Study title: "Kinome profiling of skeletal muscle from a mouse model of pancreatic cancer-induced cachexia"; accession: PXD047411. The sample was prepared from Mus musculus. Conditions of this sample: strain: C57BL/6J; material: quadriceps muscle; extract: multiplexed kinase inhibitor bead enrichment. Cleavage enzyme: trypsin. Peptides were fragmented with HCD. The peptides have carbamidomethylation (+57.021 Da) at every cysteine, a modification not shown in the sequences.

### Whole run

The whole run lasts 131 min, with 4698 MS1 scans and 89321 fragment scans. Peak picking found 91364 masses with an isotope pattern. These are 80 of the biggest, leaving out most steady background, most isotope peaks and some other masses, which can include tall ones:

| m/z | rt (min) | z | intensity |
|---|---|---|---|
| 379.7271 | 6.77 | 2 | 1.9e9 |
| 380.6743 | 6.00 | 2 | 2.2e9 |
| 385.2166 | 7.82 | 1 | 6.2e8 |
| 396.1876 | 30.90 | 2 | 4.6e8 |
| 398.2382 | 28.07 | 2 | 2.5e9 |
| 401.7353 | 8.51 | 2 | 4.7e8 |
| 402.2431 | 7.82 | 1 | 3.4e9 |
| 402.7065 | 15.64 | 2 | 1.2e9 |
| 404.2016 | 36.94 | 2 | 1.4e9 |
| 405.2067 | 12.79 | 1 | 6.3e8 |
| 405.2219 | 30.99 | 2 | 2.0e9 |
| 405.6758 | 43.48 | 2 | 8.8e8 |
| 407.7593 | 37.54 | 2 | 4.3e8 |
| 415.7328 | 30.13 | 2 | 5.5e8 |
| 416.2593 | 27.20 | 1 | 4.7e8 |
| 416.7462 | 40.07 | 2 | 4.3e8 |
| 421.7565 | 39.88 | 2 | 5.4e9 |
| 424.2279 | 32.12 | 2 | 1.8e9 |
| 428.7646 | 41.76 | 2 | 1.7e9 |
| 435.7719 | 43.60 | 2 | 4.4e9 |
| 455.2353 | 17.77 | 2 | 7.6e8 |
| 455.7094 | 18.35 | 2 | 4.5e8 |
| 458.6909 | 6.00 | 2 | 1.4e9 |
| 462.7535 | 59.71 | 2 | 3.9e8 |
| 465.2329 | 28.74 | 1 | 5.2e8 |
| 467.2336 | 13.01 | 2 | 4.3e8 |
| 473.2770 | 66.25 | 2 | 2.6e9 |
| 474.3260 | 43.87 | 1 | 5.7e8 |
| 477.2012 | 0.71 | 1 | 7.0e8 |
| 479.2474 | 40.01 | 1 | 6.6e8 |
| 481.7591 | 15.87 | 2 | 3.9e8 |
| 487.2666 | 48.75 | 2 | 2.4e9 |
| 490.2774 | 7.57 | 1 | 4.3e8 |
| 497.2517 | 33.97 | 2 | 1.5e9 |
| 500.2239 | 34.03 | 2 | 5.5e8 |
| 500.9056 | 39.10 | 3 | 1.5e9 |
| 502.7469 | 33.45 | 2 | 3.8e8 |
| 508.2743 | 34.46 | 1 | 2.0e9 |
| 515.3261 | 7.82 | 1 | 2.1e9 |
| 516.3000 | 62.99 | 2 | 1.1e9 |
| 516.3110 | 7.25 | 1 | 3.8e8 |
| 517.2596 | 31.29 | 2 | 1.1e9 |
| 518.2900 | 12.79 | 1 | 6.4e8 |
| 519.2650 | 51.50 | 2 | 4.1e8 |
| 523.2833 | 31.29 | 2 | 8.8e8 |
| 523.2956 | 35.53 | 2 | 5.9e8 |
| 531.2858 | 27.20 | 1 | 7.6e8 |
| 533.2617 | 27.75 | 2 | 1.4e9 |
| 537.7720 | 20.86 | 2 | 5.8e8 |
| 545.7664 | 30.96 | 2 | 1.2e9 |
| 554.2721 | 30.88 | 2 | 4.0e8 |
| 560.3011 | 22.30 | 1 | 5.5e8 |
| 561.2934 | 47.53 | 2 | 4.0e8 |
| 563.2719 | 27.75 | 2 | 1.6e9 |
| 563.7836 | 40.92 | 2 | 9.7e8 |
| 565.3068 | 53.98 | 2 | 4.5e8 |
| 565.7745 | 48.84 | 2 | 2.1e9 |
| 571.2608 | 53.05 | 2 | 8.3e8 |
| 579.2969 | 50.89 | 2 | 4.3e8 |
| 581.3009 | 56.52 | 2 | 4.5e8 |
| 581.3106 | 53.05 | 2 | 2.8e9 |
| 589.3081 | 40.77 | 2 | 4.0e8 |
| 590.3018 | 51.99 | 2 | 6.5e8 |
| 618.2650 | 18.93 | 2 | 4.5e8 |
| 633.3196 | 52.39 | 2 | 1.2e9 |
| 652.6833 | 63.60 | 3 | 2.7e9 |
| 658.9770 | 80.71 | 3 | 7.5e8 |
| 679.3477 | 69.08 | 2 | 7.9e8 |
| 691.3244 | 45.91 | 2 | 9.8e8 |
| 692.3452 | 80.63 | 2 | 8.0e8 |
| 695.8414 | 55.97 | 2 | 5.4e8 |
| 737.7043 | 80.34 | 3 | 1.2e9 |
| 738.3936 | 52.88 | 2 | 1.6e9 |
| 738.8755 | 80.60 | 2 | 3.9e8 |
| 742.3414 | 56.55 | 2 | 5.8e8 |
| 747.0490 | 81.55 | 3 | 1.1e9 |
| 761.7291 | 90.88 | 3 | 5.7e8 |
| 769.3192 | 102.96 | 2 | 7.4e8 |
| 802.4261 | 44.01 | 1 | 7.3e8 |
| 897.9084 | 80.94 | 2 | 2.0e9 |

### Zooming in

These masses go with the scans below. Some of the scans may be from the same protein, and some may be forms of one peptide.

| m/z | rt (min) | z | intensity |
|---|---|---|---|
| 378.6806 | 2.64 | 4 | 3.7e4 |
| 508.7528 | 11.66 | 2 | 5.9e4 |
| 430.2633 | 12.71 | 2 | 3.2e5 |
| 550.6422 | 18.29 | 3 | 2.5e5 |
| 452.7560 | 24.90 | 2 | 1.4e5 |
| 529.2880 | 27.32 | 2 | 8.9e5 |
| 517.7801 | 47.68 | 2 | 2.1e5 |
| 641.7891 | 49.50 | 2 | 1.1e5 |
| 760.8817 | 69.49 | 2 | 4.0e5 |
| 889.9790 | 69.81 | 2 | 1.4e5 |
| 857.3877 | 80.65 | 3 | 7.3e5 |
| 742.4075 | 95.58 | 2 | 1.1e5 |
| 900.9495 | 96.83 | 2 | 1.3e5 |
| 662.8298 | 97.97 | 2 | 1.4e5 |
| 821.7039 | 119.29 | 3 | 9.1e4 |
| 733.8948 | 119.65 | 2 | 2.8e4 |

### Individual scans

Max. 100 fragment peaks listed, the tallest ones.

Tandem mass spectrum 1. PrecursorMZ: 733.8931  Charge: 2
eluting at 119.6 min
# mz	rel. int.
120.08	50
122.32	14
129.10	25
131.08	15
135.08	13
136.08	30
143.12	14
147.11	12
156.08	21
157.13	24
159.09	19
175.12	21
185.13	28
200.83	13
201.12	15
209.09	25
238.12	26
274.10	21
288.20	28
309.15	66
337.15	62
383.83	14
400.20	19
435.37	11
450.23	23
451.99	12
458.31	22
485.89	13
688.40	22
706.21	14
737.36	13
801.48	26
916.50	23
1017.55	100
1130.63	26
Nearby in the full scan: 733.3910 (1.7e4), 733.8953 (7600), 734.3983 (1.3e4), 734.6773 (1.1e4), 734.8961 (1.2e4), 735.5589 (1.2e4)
Peaks accounted for:
m/z 157.13: int(AI-CO)
m/z 175.12: y1
m/z 185.13: int(AI)
m/z 209.09: b2
m/z 238.12: a3
m/z 288.20: y2
m/z 309.15: a4
m/z 337.15: b4
m/z 450.23: b5
m/z 458.31: y4
m/z 688.40: y6
m/z 801.48: y7
m/z 916.50: y8
m/z 1017.55: y9
m/z 1130.63: y10
Candidate: [Gln->pyro-Glu]-QPGAITDLTEAVLR, 0.99
Source protein: Microtubule-associated protein (Map4, A0A0G2JFH2)

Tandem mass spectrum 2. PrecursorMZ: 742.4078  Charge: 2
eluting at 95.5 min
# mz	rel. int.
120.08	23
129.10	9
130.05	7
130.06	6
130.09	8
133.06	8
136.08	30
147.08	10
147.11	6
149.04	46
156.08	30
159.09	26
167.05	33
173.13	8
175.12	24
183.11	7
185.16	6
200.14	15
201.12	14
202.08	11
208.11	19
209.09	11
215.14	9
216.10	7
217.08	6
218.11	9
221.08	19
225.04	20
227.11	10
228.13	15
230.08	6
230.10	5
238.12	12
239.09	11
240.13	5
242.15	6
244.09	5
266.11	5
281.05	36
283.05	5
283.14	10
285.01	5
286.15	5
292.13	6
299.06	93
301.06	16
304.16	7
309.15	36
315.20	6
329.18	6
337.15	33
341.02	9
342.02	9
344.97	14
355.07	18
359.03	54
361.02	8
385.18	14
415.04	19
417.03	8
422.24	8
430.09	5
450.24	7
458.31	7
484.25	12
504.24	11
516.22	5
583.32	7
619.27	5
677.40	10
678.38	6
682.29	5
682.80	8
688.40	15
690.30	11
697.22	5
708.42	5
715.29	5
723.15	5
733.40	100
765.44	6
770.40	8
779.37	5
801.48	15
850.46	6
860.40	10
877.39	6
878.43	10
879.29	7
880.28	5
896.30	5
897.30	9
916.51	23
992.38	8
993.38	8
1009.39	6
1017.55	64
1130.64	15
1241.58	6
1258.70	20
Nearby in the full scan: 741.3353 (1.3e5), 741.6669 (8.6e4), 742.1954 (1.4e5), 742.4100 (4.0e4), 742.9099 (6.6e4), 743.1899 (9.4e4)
Against scan 1, the neutral mass is about 17.03 Da heavier. The peaks in common include scan 1's y1, y4, y6, y7, y8, y9 and y10.
Peaks accounted for:
m/z 175.12: y1
m/z 208.11: b2-H2O
m/z 209.09: b2-NH3
m/z 242.15: int(GAI)
m/z 266.11: b3-NH3
m/z 283.14: b3
m/z 337.15: b4-NH3
m/z 450.24: b5-NH3
m/z 458.31: y4
m/z 678.38: y13(2+)
m/z 688.40: y6
m/z 733.40: prec-H2O(2+)
m/z 801.48: y7
m/z 916.51: y8
m/z 1017.55: y9
m/z 1130.64: y10
m/z 1258.70: y12
Candidate: QPGAITDLTEAVLR, 0.99
Source protein: Microtubule-associated protein (Map4, A0A0G2JFH2)

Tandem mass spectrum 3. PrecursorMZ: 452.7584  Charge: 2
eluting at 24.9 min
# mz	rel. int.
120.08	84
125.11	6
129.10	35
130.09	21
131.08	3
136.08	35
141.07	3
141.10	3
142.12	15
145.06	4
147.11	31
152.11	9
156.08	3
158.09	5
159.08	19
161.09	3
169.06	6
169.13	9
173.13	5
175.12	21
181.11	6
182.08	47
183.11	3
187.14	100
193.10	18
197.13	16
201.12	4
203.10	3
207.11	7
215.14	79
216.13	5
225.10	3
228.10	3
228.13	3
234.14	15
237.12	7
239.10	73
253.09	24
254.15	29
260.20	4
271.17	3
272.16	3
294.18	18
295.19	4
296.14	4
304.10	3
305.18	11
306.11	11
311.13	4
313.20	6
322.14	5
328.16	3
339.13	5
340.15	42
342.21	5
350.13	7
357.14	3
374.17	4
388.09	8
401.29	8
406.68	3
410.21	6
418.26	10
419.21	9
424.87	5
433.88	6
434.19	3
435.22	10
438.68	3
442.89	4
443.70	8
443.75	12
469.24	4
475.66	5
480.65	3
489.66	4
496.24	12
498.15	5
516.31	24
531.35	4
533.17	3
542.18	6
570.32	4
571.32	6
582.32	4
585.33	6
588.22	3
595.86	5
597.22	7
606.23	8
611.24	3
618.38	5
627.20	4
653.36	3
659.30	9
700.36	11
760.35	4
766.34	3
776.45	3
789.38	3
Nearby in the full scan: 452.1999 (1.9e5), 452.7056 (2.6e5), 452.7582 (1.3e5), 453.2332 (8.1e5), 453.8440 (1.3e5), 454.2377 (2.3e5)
Peaks accounted for:
m/z 129.10: y1-H2O
m/z 130.09: y1-NH3
m/z 147.11: y1
m/z 158.09: a2
m/z 169.06: b2-NH3
m/z 201.12: y4-NH3(2+)
m/z 216.13: y2-H2O
m/z 234.14: y2
m/z 305.18: y3
m/z 357.14: b4-NH3
m/z 374.17: b4
m/z 418.26: y4
m/z 443.75: prec-H2O(2+)
m/z 469.24: b5-H2O
m/z 531.35: y5
m/z 582.32: b6-H2O
m/z 618.38: y6
m/z 653.36: b7-H2O
m/z 776.45: y8
Candidate: QGTSLLASK, 0.90
Source protein: Microtubule-associated protein (Map4, A0A0G2JFH2)

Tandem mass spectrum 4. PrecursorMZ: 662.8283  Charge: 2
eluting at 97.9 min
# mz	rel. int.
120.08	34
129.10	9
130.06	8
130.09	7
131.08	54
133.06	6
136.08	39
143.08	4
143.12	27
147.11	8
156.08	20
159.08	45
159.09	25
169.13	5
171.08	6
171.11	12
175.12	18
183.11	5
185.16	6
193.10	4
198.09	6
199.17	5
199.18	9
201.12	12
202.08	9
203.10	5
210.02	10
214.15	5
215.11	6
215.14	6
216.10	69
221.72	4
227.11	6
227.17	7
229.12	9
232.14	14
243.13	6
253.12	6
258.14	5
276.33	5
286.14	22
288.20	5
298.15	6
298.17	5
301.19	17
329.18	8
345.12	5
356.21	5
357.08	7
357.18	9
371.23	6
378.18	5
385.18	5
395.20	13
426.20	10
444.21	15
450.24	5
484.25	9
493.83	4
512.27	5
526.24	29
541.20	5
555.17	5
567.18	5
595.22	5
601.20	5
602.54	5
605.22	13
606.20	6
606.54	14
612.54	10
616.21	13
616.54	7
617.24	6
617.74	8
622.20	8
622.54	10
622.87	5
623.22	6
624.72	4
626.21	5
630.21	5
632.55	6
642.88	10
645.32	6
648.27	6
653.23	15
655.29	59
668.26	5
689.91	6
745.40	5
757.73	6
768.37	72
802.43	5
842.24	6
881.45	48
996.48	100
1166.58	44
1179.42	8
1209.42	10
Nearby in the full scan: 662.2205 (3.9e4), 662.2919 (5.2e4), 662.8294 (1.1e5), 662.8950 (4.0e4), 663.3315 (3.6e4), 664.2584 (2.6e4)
Peaks accounted for:
m/z 131.08: a2
m/z 136.08: Imm-Y
m/z 143.12: int(GL-CO)
m/z 159.08: b2
m/z 171.11: int(GL)
m/z 175.12: y1
m/z 198.09: b3-H2O
m/z 199.18: int(LL-CO)
m/z 201.12: int(LD-CO)
m/z 215.11: y2-NH3
m/z 215.14: int(LE-CO)
m/z 216.10: b3
m/z 227.17: int(LL)
m/z 229.12: int(LD)
m/z 232.14: y2
m/z 243.13: int(LE)
m/z 286.14: int(GLD)
m/z 301.19: a4
m/z 329.18: b4
m/z 356.21: int(LLE)
m/z 357.18: int(AGLD)
m/z 378.18: y3-NH3
m/z 395.20: y3
m/z 426.20: b5-H2O
m/z 444.21: b5
m/z 526.24: y4
m/z 655.29: y5
m/z 768.37: y6
m/z 881.45: y7
m/z 996.48: y8
m/z 1166.58: y10
Candidate: SAGLDLLEMYGR, 0.99
Source protein: Enoyl-CoA delta isomerase 1, mitochondrial (Eci1, P42125)

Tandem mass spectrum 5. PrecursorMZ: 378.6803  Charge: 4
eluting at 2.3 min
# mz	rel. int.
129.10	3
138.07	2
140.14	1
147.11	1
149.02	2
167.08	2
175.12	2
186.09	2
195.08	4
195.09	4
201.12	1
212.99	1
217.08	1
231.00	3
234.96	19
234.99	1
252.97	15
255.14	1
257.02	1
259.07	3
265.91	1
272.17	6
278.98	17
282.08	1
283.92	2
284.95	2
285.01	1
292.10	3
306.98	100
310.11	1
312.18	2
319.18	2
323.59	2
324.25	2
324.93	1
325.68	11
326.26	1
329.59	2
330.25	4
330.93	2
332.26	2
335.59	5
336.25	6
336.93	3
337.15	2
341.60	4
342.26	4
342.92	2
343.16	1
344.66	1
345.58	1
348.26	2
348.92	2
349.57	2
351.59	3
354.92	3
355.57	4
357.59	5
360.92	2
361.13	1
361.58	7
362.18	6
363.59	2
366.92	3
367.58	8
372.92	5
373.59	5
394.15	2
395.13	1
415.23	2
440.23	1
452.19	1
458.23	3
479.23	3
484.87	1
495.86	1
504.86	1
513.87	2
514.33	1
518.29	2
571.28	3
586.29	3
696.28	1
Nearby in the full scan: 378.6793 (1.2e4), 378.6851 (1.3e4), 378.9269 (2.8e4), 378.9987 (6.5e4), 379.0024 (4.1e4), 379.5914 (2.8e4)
Peaks accounted for: none made
Candidate: no reliable match

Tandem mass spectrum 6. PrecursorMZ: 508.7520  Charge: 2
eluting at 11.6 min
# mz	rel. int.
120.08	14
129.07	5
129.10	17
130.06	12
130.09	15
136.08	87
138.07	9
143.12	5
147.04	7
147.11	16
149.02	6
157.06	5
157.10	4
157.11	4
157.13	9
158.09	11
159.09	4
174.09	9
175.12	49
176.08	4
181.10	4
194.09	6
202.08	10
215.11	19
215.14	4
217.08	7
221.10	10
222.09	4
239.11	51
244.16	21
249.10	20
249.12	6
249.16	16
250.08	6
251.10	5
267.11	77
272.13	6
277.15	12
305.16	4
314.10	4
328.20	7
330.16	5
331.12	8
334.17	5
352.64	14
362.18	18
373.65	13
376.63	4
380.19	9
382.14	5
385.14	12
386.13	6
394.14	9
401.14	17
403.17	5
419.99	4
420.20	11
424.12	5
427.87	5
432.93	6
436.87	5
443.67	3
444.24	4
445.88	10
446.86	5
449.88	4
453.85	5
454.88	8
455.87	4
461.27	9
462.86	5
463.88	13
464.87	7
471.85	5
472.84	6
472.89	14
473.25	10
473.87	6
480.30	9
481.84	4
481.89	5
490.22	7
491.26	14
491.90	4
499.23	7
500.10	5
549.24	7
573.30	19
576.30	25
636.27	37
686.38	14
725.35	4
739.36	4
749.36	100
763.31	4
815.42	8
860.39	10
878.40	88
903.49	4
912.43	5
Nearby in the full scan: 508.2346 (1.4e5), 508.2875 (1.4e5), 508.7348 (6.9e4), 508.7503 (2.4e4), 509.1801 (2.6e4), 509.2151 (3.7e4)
Peaks accounted for:
m/z 129.10: y1-H2O
m/z 130.09: y1-NH3
m/z 147.11: y1
m/z 174.09: a2
m/z 202.08: b2
m/z 244.16: y2
m/z 314.10: b3-NH3
m/z 331.12: b3
m/z 573.30: y6
m/z 686.38: y7
m/z 815.42: y8
Candidate: NSELGQGSPK, 0.90
Source protein: Microtubule-associated protein (Map4, A0A0G2JFH2)

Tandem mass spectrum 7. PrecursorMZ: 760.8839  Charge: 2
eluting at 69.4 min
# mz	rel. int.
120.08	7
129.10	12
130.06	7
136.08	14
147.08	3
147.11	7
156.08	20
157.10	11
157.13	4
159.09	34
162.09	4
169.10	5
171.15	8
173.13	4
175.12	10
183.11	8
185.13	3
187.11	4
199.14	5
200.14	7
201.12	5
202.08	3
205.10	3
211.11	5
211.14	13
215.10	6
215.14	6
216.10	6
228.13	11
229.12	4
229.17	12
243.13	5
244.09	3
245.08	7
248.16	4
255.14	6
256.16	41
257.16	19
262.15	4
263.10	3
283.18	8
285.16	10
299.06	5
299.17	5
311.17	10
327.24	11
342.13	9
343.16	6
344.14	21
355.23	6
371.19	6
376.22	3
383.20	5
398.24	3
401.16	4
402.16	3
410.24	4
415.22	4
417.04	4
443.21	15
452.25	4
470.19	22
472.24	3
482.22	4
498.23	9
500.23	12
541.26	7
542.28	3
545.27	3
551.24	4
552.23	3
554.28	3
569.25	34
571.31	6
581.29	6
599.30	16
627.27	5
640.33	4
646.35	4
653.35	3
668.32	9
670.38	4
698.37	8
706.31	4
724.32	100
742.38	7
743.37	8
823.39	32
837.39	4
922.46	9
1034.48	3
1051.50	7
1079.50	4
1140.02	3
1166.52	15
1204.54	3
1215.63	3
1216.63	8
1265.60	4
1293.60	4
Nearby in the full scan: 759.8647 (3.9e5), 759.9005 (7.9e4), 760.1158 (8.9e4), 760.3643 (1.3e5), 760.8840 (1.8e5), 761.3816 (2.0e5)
Peaks accounted for:
m/z 129.10: a2
m/z 156.08: y1
m/z 157.10: b2
m/z 255.14: y2
m/z 256.16: b3
m/z 327.24: a4
m/z 342.13: int(PED)
m/z 343.16: int(DQV)
m/z 344.14: int(VDE)
m/z 355.23: b4
m/z 371.19: int(GVVD)
m/z 383.20: y3
m/z 443.21: int(VVDE)
m/z 452.25: b5-H2O
m/z 470.19: int(PEDQ)
m/z 498.23: y4
m/z 569.25: int(PEDQV)
m/z 571.31: a6
m/z 581.29: b6-H2O
m/z 599.30: b6
m/z 627.27: y5
m/z 670.38: a7
m/z 698.37: b7
m/z 706.31: y6-H2O
m/z 724.32: y6
m/z 823.39: y7
m/z 922.46: y8
m/z 1034.48: y9-NH3
m/z 1051.50: y9
m/z 1166.52: y10
m/z 1265.60: y11
Candidate: VGVVDEVVPEDQVH, 0.99
Source protein: Enoyl-CoA delta isomerase 1, mitochondrial (Eci1, P42125)

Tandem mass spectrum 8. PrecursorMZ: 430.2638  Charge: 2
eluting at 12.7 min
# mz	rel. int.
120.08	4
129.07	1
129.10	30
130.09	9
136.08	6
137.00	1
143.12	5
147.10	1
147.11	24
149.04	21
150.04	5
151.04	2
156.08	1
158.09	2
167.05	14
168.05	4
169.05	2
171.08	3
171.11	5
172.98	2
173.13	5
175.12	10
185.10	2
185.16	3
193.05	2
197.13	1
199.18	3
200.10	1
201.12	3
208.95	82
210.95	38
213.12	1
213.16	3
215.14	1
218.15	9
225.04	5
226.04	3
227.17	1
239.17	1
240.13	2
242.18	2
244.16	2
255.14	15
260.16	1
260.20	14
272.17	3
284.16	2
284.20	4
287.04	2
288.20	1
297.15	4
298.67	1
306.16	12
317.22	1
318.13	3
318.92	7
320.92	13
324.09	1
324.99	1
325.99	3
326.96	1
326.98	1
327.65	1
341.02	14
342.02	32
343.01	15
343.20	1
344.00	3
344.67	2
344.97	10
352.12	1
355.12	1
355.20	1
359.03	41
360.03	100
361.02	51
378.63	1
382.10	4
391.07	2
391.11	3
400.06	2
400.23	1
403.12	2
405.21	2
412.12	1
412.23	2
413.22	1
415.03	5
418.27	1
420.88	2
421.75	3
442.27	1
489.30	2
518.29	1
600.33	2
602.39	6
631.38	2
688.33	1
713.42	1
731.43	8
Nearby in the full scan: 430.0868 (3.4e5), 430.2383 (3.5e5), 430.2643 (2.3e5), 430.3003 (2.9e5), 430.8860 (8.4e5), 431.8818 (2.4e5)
Peaks accounted for:
m/z 129.10: y1-H2O
m/z 130.09: y1-NH3
m/z 147.11: y1
m/z 240.13: b2-H2O
m/z 242.18: y2-H2O
m/z 260.20: y2
m/z 421.75: prec-NH3(2+)
m/z 489.30: y4
m/z 600.33: b5
m/z 602.39: y5
m/z 713.42: b6
m/z 731.43: y6
Candidate: KELTQIK, 0.60

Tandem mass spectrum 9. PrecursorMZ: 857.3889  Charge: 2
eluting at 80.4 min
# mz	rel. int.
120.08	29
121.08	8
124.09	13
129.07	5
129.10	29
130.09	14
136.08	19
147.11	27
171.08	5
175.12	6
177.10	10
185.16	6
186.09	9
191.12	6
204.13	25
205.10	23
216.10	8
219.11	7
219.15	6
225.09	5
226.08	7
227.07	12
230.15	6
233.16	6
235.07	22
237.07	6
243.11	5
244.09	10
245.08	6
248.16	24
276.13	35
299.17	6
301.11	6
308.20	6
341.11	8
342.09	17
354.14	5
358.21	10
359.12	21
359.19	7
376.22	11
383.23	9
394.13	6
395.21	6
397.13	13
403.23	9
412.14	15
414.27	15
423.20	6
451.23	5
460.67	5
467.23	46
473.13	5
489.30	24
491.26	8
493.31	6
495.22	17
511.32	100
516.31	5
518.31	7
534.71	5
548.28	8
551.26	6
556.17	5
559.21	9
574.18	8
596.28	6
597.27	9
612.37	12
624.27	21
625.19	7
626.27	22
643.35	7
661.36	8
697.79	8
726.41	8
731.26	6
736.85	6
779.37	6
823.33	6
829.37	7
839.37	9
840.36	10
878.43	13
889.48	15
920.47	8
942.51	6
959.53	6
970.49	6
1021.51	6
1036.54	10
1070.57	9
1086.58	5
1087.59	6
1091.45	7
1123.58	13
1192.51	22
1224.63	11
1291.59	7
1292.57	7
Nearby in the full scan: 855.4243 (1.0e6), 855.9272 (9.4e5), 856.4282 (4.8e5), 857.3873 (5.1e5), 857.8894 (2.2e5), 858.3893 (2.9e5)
Peaks accounted for: none made
Candidate: unidentified

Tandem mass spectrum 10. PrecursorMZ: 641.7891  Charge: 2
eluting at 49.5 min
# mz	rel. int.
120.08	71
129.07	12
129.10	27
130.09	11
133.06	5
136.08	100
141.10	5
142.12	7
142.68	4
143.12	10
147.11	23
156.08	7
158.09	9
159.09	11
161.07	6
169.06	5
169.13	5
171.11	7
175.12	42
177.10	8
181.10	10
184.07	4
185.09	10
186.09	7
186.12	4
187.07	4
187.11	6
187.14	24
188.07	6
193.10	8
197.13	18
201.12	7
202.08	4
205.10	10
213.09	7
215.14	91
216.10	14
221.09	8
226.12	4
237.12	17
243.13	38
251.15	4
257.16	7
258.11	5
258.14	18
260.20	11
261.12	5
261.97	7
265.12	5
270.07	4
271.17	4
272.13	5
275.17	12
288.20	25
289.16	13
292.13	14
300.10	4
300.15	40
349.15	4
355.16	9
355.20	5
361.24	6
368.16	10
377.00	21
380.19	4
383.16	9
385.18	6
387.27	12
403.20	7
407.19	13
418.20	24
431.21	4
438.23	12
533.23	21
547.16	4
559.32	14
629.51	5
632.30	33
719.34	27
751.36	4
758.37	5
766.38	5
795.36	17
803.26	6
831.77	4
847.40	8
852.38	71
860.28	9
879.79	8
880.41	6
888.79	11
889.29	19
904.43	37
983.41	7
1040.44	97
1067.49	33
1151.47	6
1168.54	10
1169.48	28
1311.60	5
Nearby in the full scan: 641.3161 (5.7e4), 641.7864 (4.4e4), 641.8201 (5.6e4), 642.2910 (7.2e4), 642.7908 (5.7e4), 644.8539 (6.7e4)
Peaks accounted for:
m/z 136.08: Imm-Y
m/z 158.09: y1-NH3
m/z 169.06: int(EG-H2O)
m/z 175.12: y1
m/z 187.07: int(EG)
m/z 193.10: int(GY-CO)
m/z 215.14: a2
m/z 221.09: int(GY)
m/z 243.13: b2
m/z 272.13: y2-NH3
m/z 289.16: y2
m/z 300.15: b3
m/z 418.20: y3
m/z 533.23: y4
m/z 632.30: y5
m/z 795.36: y6
m/z 852.38: y7
m/z 983.41: y8
m/z 1040.44: y9
m/z 1151.47: y10-H2O
m/z 1169.48: y10
Candidate: IEGMGYVDENR, 0.99
Source protein: Microtubule-associated protein (Map4, A0A0G2JFH2)

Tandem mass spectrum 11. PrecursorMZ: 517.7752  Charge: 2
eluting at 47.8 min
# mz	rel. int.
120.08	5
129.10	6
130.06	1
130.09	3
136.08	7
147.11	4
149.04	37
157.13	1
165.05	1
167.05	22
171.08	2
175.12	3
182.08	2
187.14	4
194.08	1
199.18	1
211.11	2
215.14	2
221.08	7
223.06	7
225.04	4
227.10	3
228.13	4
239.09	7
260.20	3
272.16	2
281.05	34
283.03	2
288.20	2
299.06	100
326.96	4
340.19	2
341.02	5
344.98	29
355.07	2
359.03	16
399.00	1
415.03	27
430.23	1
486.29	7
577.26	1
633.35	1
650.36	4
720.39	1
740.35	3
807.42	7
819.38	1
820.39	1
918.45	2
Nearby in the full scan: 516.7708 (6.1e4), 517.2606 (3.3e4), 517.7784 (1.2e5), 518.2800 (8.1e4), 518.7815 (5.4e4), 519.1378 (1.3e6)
Peaks accounted for:
m/z 120.08: Imm-F
m/z 129.10: y1-H2O
m/z 130.09: y1-NH3
m/z 147.11: y1
m/z 211.11: b2-NH3
m/z 228.13: b2
m/z 260.20: y2
m/z 486.29: y4
m/z 633.35: y5
m/z 720.39: y6
m/z 807.42: y7
m/z 918.45: y8-NH3
Candidate: VQSSFPEIK, 0.90
Source protein: Microtubule-associated protein (Map4, A0A0G2JFH2)

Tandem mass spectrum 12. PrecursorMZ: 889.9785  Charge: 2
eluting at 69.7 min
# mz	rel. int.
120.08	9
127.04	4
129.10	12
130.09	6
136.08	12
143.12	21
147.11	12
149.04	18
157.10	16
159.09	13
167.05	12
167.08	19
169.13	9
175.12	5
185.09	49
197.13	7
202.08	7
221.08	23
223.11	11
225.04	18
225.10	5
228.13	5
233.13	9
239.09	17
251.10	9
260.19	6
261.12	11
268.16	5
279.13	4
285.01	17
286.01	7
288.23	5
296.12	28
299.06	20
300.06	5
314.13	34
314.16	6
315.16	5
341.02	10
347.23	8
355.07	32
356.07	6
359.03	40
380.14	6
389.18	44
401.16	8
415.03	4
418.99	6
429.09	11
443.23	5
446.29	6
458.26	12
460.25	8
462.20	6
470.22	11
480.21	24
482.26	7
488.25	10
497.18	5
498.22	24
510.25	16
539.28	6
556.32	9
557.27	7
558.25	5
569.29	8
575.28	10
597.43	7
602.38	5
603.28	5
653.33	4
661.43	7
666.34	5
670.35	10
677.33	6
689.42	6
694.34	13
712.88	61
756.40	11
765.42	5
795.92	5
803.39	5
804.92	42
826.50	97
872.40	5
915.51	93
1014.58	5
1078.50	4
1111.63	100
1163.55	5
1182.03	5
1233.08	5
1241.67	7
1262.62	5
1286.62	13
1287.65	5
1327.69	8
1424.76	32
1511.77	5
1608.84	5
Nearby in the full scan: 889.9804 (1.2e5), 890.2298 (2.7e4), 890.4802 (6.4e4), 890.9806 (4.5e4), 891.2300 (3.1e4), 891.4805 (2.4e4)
Peaks accounted for:
m/z 129.10: y1-H2O
m/z 130.09: y1-NH3
m/z 143.12: a2
m/z 147.11: y1
m/z 260.19: y2
m/z 268.16: b3
m/z 296.12: int(PSE-H2O)
m/z 314.13: int(PSE)
m/z 347.23: y3
m/z 401.16: int(SPSE)
m/z 446.29: y4
m/z 458.26: y9(2+)
m/z 470.22: int(PESGV)
m/z 498.22: int(PSPSE)
m/z 510.25: int(PSEPV)
m/z 539.28: b6
m/z 556.32: y11(2+)
m/z 569.29: int(PESGVV)
m/z 602.38: y6
m/z 689.42: y7
m/z 712.88: y14(2+)
m/z 756.40: y15(2+)
m/z 795.92: y16-H2O(2+)
m/z 804.92: y16(2+)
m/z 915.51: y9
m/z 1014.58: y10
m/z 1111.63: y11
m/z 1327.69: y13
m/z 1424.76: y14
m/z 1511.77: y15
m/z 1608.84: y16
Candidate: AVPSPSEPVPESGVVSIK, 0.99
Source protein: Microtubule-associated protein (Map4, A0A0G2JFH2)

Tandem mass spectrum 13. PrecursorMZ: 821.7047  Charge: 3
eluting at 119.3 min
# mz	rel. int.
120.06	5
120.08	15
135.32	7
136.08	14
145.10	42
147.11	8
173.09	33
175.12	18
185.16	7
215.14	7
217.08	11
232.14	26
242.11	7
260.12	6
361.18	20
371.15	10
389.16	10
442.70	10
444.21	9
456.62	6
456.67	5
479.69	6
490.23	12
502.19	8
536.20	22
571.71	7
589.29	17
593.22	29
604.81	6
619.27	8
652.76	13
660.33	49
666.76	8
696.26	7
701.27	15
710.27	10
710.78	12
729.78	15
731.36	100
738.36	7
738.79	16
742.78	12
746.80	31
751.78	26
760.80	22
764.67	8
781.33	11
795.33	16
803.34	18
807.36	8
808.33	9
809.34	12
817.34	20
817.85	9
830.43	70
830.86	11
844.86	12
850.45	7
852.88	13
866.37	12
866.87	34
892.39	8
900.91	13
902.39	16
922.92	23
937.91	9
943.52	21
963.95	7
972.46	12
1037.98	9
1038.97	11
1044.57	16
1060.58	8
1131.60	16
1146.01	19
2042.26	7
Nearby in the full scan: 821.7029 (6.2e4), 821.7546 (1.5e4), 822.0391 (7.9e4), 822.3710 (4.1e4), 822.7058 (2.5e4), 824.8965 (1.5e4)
Peaks accounted for: none made
Candidate: unidentified

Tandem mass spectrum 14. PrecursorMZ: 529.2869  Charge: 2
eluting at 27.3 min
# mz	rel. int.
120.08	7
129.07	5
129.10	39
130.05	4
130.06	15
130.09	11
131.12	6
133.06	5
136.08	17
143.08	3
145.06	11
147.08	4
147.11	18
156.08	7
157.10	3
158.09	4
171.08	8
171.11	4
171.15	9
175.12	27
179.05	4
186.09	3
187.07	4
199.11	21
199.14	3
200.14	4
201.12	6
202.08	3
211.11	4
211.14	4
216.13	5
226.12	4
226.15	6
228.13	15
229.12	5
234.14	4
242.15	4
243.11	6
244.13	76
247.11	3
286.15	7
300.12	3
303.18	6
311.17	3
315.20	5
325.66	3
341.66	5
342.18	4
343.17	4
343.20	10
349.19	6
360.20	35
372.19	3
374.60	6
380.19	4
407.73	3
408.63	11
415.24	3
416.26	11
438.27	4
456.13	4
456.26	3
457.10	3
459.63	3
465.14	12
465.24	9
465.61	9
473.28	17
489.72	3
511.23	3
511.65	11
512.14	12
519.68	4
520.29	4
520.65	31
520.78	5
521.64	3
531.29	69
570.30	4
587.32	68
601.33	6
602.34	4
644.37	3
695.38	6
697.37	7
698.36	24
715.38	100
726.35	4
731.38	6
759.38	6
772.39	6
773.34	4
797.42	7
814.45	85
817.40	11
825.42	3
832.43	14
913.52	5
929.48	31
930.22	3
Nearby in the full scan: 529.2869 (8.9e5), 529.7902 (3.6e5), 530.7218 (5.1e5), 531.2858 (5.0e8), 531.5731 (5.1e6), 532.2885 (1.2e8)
Peaks accounted for:
m/z 129.10: int(GV-CO)
m/z 145.06: b2
m/z 157.10: int(GV)
m/z 158.09: y1-NH3
m/z 171.11: int(IG)
m/z 171.15: int(VV-CO)
m/z 175.12: y1
m/z 186.09: int(GQ)
m/z 199.14: int(VV)
m/z 200.14: int(VQ-CO)
m/z 216.13: a3
m/z 226.12: b3-H2O
m/z 228.13: int(VQ)
m/z 243.11: int(QN)
m/z 244.13: b3
m/z 286.15: y2-NH3
m/z 303.18: y2
m/z 315.20: a4
m/z 342.18: int(VQN)
m/z 343.17: y3-NH3
m/z 343.20: b4
m/z 360.20: y3
m/z 407.73: y7(2+)
m/z 456.26: y4-NH3
m/z 473.28: y4
m/z 520.29: prec-H2O(2+)
m/z 520.78: prec-NH3(2+)
m/z 570.30: y5-NH3
m/z 587.32: y5
m/z 698.36: y6-NH3
m/z 715.38: y6
m/z 797.42: y7-NH3
m/z 814.45: y7
m/z 913.52: y8
Candidate: SGVVQNIGQR, 0.99
Source protein: Small ribosomal subunit protein uS5m (Mrps5, Q99N87)

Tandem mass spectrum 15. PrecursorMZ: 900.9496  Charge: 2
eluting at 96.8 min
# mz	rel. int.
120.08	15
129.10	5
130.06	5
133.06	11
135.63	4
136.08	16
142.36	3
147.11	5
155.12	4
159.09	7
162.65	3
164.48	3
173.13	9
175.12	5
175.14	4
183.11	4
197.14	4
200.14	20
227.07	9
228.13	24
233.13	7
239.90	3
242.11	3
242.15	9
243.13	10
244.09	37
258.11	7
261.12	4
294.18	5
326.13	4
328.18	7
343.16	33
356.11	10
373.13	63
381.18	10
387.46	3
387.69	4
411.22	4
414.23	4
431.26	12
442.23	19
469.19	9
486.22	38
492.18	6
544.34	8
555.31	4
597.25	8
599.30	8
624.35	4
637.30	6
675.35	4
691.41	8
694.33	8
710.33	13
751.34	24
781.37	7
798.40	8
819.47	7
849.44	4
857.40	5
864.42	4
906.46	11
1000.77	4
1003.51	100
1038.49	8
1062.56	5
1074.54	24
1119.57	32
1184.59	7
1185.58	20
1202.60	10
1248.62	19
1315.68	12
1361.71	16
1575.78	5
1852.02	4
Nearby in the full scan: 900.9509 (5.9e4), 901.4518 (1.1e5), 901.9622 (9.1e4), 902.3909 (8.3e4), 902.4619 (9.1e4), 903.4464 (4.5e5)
Peaks accounted for:
m/z 120.08: Imm-F
m/z 129.10: y1-H2O
m/z 147.11: y1
m/z 227.07: b2-NH3
m/z 242.15: int(IQ)
m/z 243.13: int(EL)
m/z 244.09: b2
m/z 258.11: int(QE)
m/z 294.18: y2
m/z 356.11: b3-NH3
m/z 373.13: b3
m/z 381.18: int(PGPE)
m/z 469.19: b4-NH3
m/z 486.22: b4
m/z 597.25: int(PGPESE)
m/z 599.30: b5
m/z 710.33: b6-NH3
m/z 781.37: b7-NH3
m/z 798.40: b7
m/z 849.44: y7
m/z 906.46: y8
m/z 1003.51: y9
m/z 1074.54: y10
m/z 1184.59: y11-H2O
m/z 1185.58: y11-NH3
m/z 1202.60: y11
m/z 1315.68: y12
Candidate: DQELIQAPGPESELFK, 0.99
Source protein: Microtubule-associated protein (Map4, A0A0G2JFH2)

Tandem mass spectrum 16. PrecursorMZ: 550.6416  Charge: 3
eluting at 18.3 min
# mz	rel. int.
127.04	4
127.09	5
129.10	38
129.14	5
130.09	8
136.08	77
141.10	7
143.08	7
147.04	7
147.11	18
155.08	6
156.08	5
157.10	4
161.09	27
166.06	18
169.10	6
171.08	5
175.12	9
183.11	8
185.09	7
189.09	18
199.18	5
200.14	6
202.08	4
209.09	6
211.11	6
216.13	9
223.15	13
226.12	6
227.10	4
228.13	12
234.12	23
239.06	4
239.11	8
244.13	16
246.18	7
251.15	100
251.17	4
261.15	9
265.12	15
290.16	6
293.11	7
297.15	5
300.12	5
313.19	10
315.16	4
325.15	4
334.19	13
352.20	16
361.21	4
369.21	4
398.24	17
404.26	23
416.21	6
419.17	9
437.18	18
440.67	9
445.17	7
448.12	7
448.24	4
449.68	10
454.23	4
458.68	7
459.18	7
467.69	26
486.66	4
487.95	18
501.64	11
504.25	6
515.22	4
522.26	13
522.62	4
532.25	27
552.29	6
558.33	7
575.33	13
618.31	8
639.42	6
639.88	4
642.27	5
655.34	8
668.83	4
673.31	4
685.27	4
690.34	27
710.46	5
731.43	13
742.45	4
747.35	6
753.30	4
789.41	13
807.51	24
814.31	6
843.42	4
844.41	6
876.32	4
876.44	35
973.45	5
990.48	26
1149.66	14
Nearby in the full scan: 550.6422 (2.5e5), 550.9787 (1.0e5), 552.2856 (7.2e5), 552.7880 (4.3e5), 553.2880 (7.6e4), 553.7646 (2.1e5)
Peaks accounted for:
m/z 129.10: y1-H2O
m/z 130.09: y1-NH3
m/z 147.11: y1
m/z 161.09: a2
m/z 171.08: b2-H2O
m/z 189.09: b2
m/z 398.24: y4
m/z 404.26: y8(2+)
m/z 487.95: y15(3+)
m/z 575.33: y12(2+)
m/z 639.42: y6
m/z 710.46: y7
m/z 731.43: y15(2+)
m/z 807.51: y8
m/z 843.42: b9
m/z 1149.66: y12
Candidate: TSPSKPSSAPALKPGPK, 0.90
Source protein: Microtubule-associated protein (Map4, A0A0G2JFH2)

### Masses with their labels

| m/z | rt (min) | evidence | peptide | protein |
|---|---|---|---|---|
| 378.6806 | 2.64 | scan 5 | no label | - |
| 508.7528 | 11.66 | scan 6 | NSELGQGSPK | Map4 |
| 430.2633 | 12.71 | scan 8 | KELTQIK (uncertain) | - |
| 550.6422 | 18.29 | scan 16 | TSPSKPSSAPALKPGPK | Map4 |
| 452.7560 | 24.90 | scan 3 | QGTSLLASK | Map4 |
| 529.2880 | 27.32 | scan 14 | SGVVQNIGQR | Mrps5 |
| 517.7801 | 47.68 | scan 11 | VQSSFPEIK | Map4 |
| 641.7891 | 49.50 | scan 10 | IEGMGYVDENR | Map4 |
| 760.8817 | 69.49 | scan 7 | VGVVDEVVPEDQVH | Eci1 |
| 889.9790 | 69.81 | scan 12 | AVPSPSEPVPESGVVSIK | Map4 |
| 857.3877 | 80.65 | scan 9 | no label | - |
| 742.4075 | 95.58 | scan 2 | QPGAITDLTEAVLR | Map4 |
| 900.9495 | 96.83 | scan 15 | DQELIQAPGPESELFK | Map4 |
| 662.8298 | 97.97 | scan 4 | SAGLDLLEMYGR | Eci1 |
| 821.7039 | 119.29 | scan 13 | no label | - |
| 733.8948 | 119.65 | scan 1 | [Gln->pyro-Glu]-QPGAITDLTEAVLR | Map4 |

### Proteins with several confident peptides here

- Scans 1, 2, 3, 6, 10, 11, 12, 15 and 16: 8 peptides of Microtubule-associated protein (Map4, A0A0G2JFH2). These scans cover residues 358-366, 370-385, 427-444, 457-470, 587-596, 698-706, 721-731 and 1220-1236 of its 1441 residues.
- Scans 4 and 7: 2 peptides of Enoyl-CoA delta isomerase 1, mitochondrial (Eci1, P42125). These scans cover residues 92-103 and 207-220 of its 289 residues.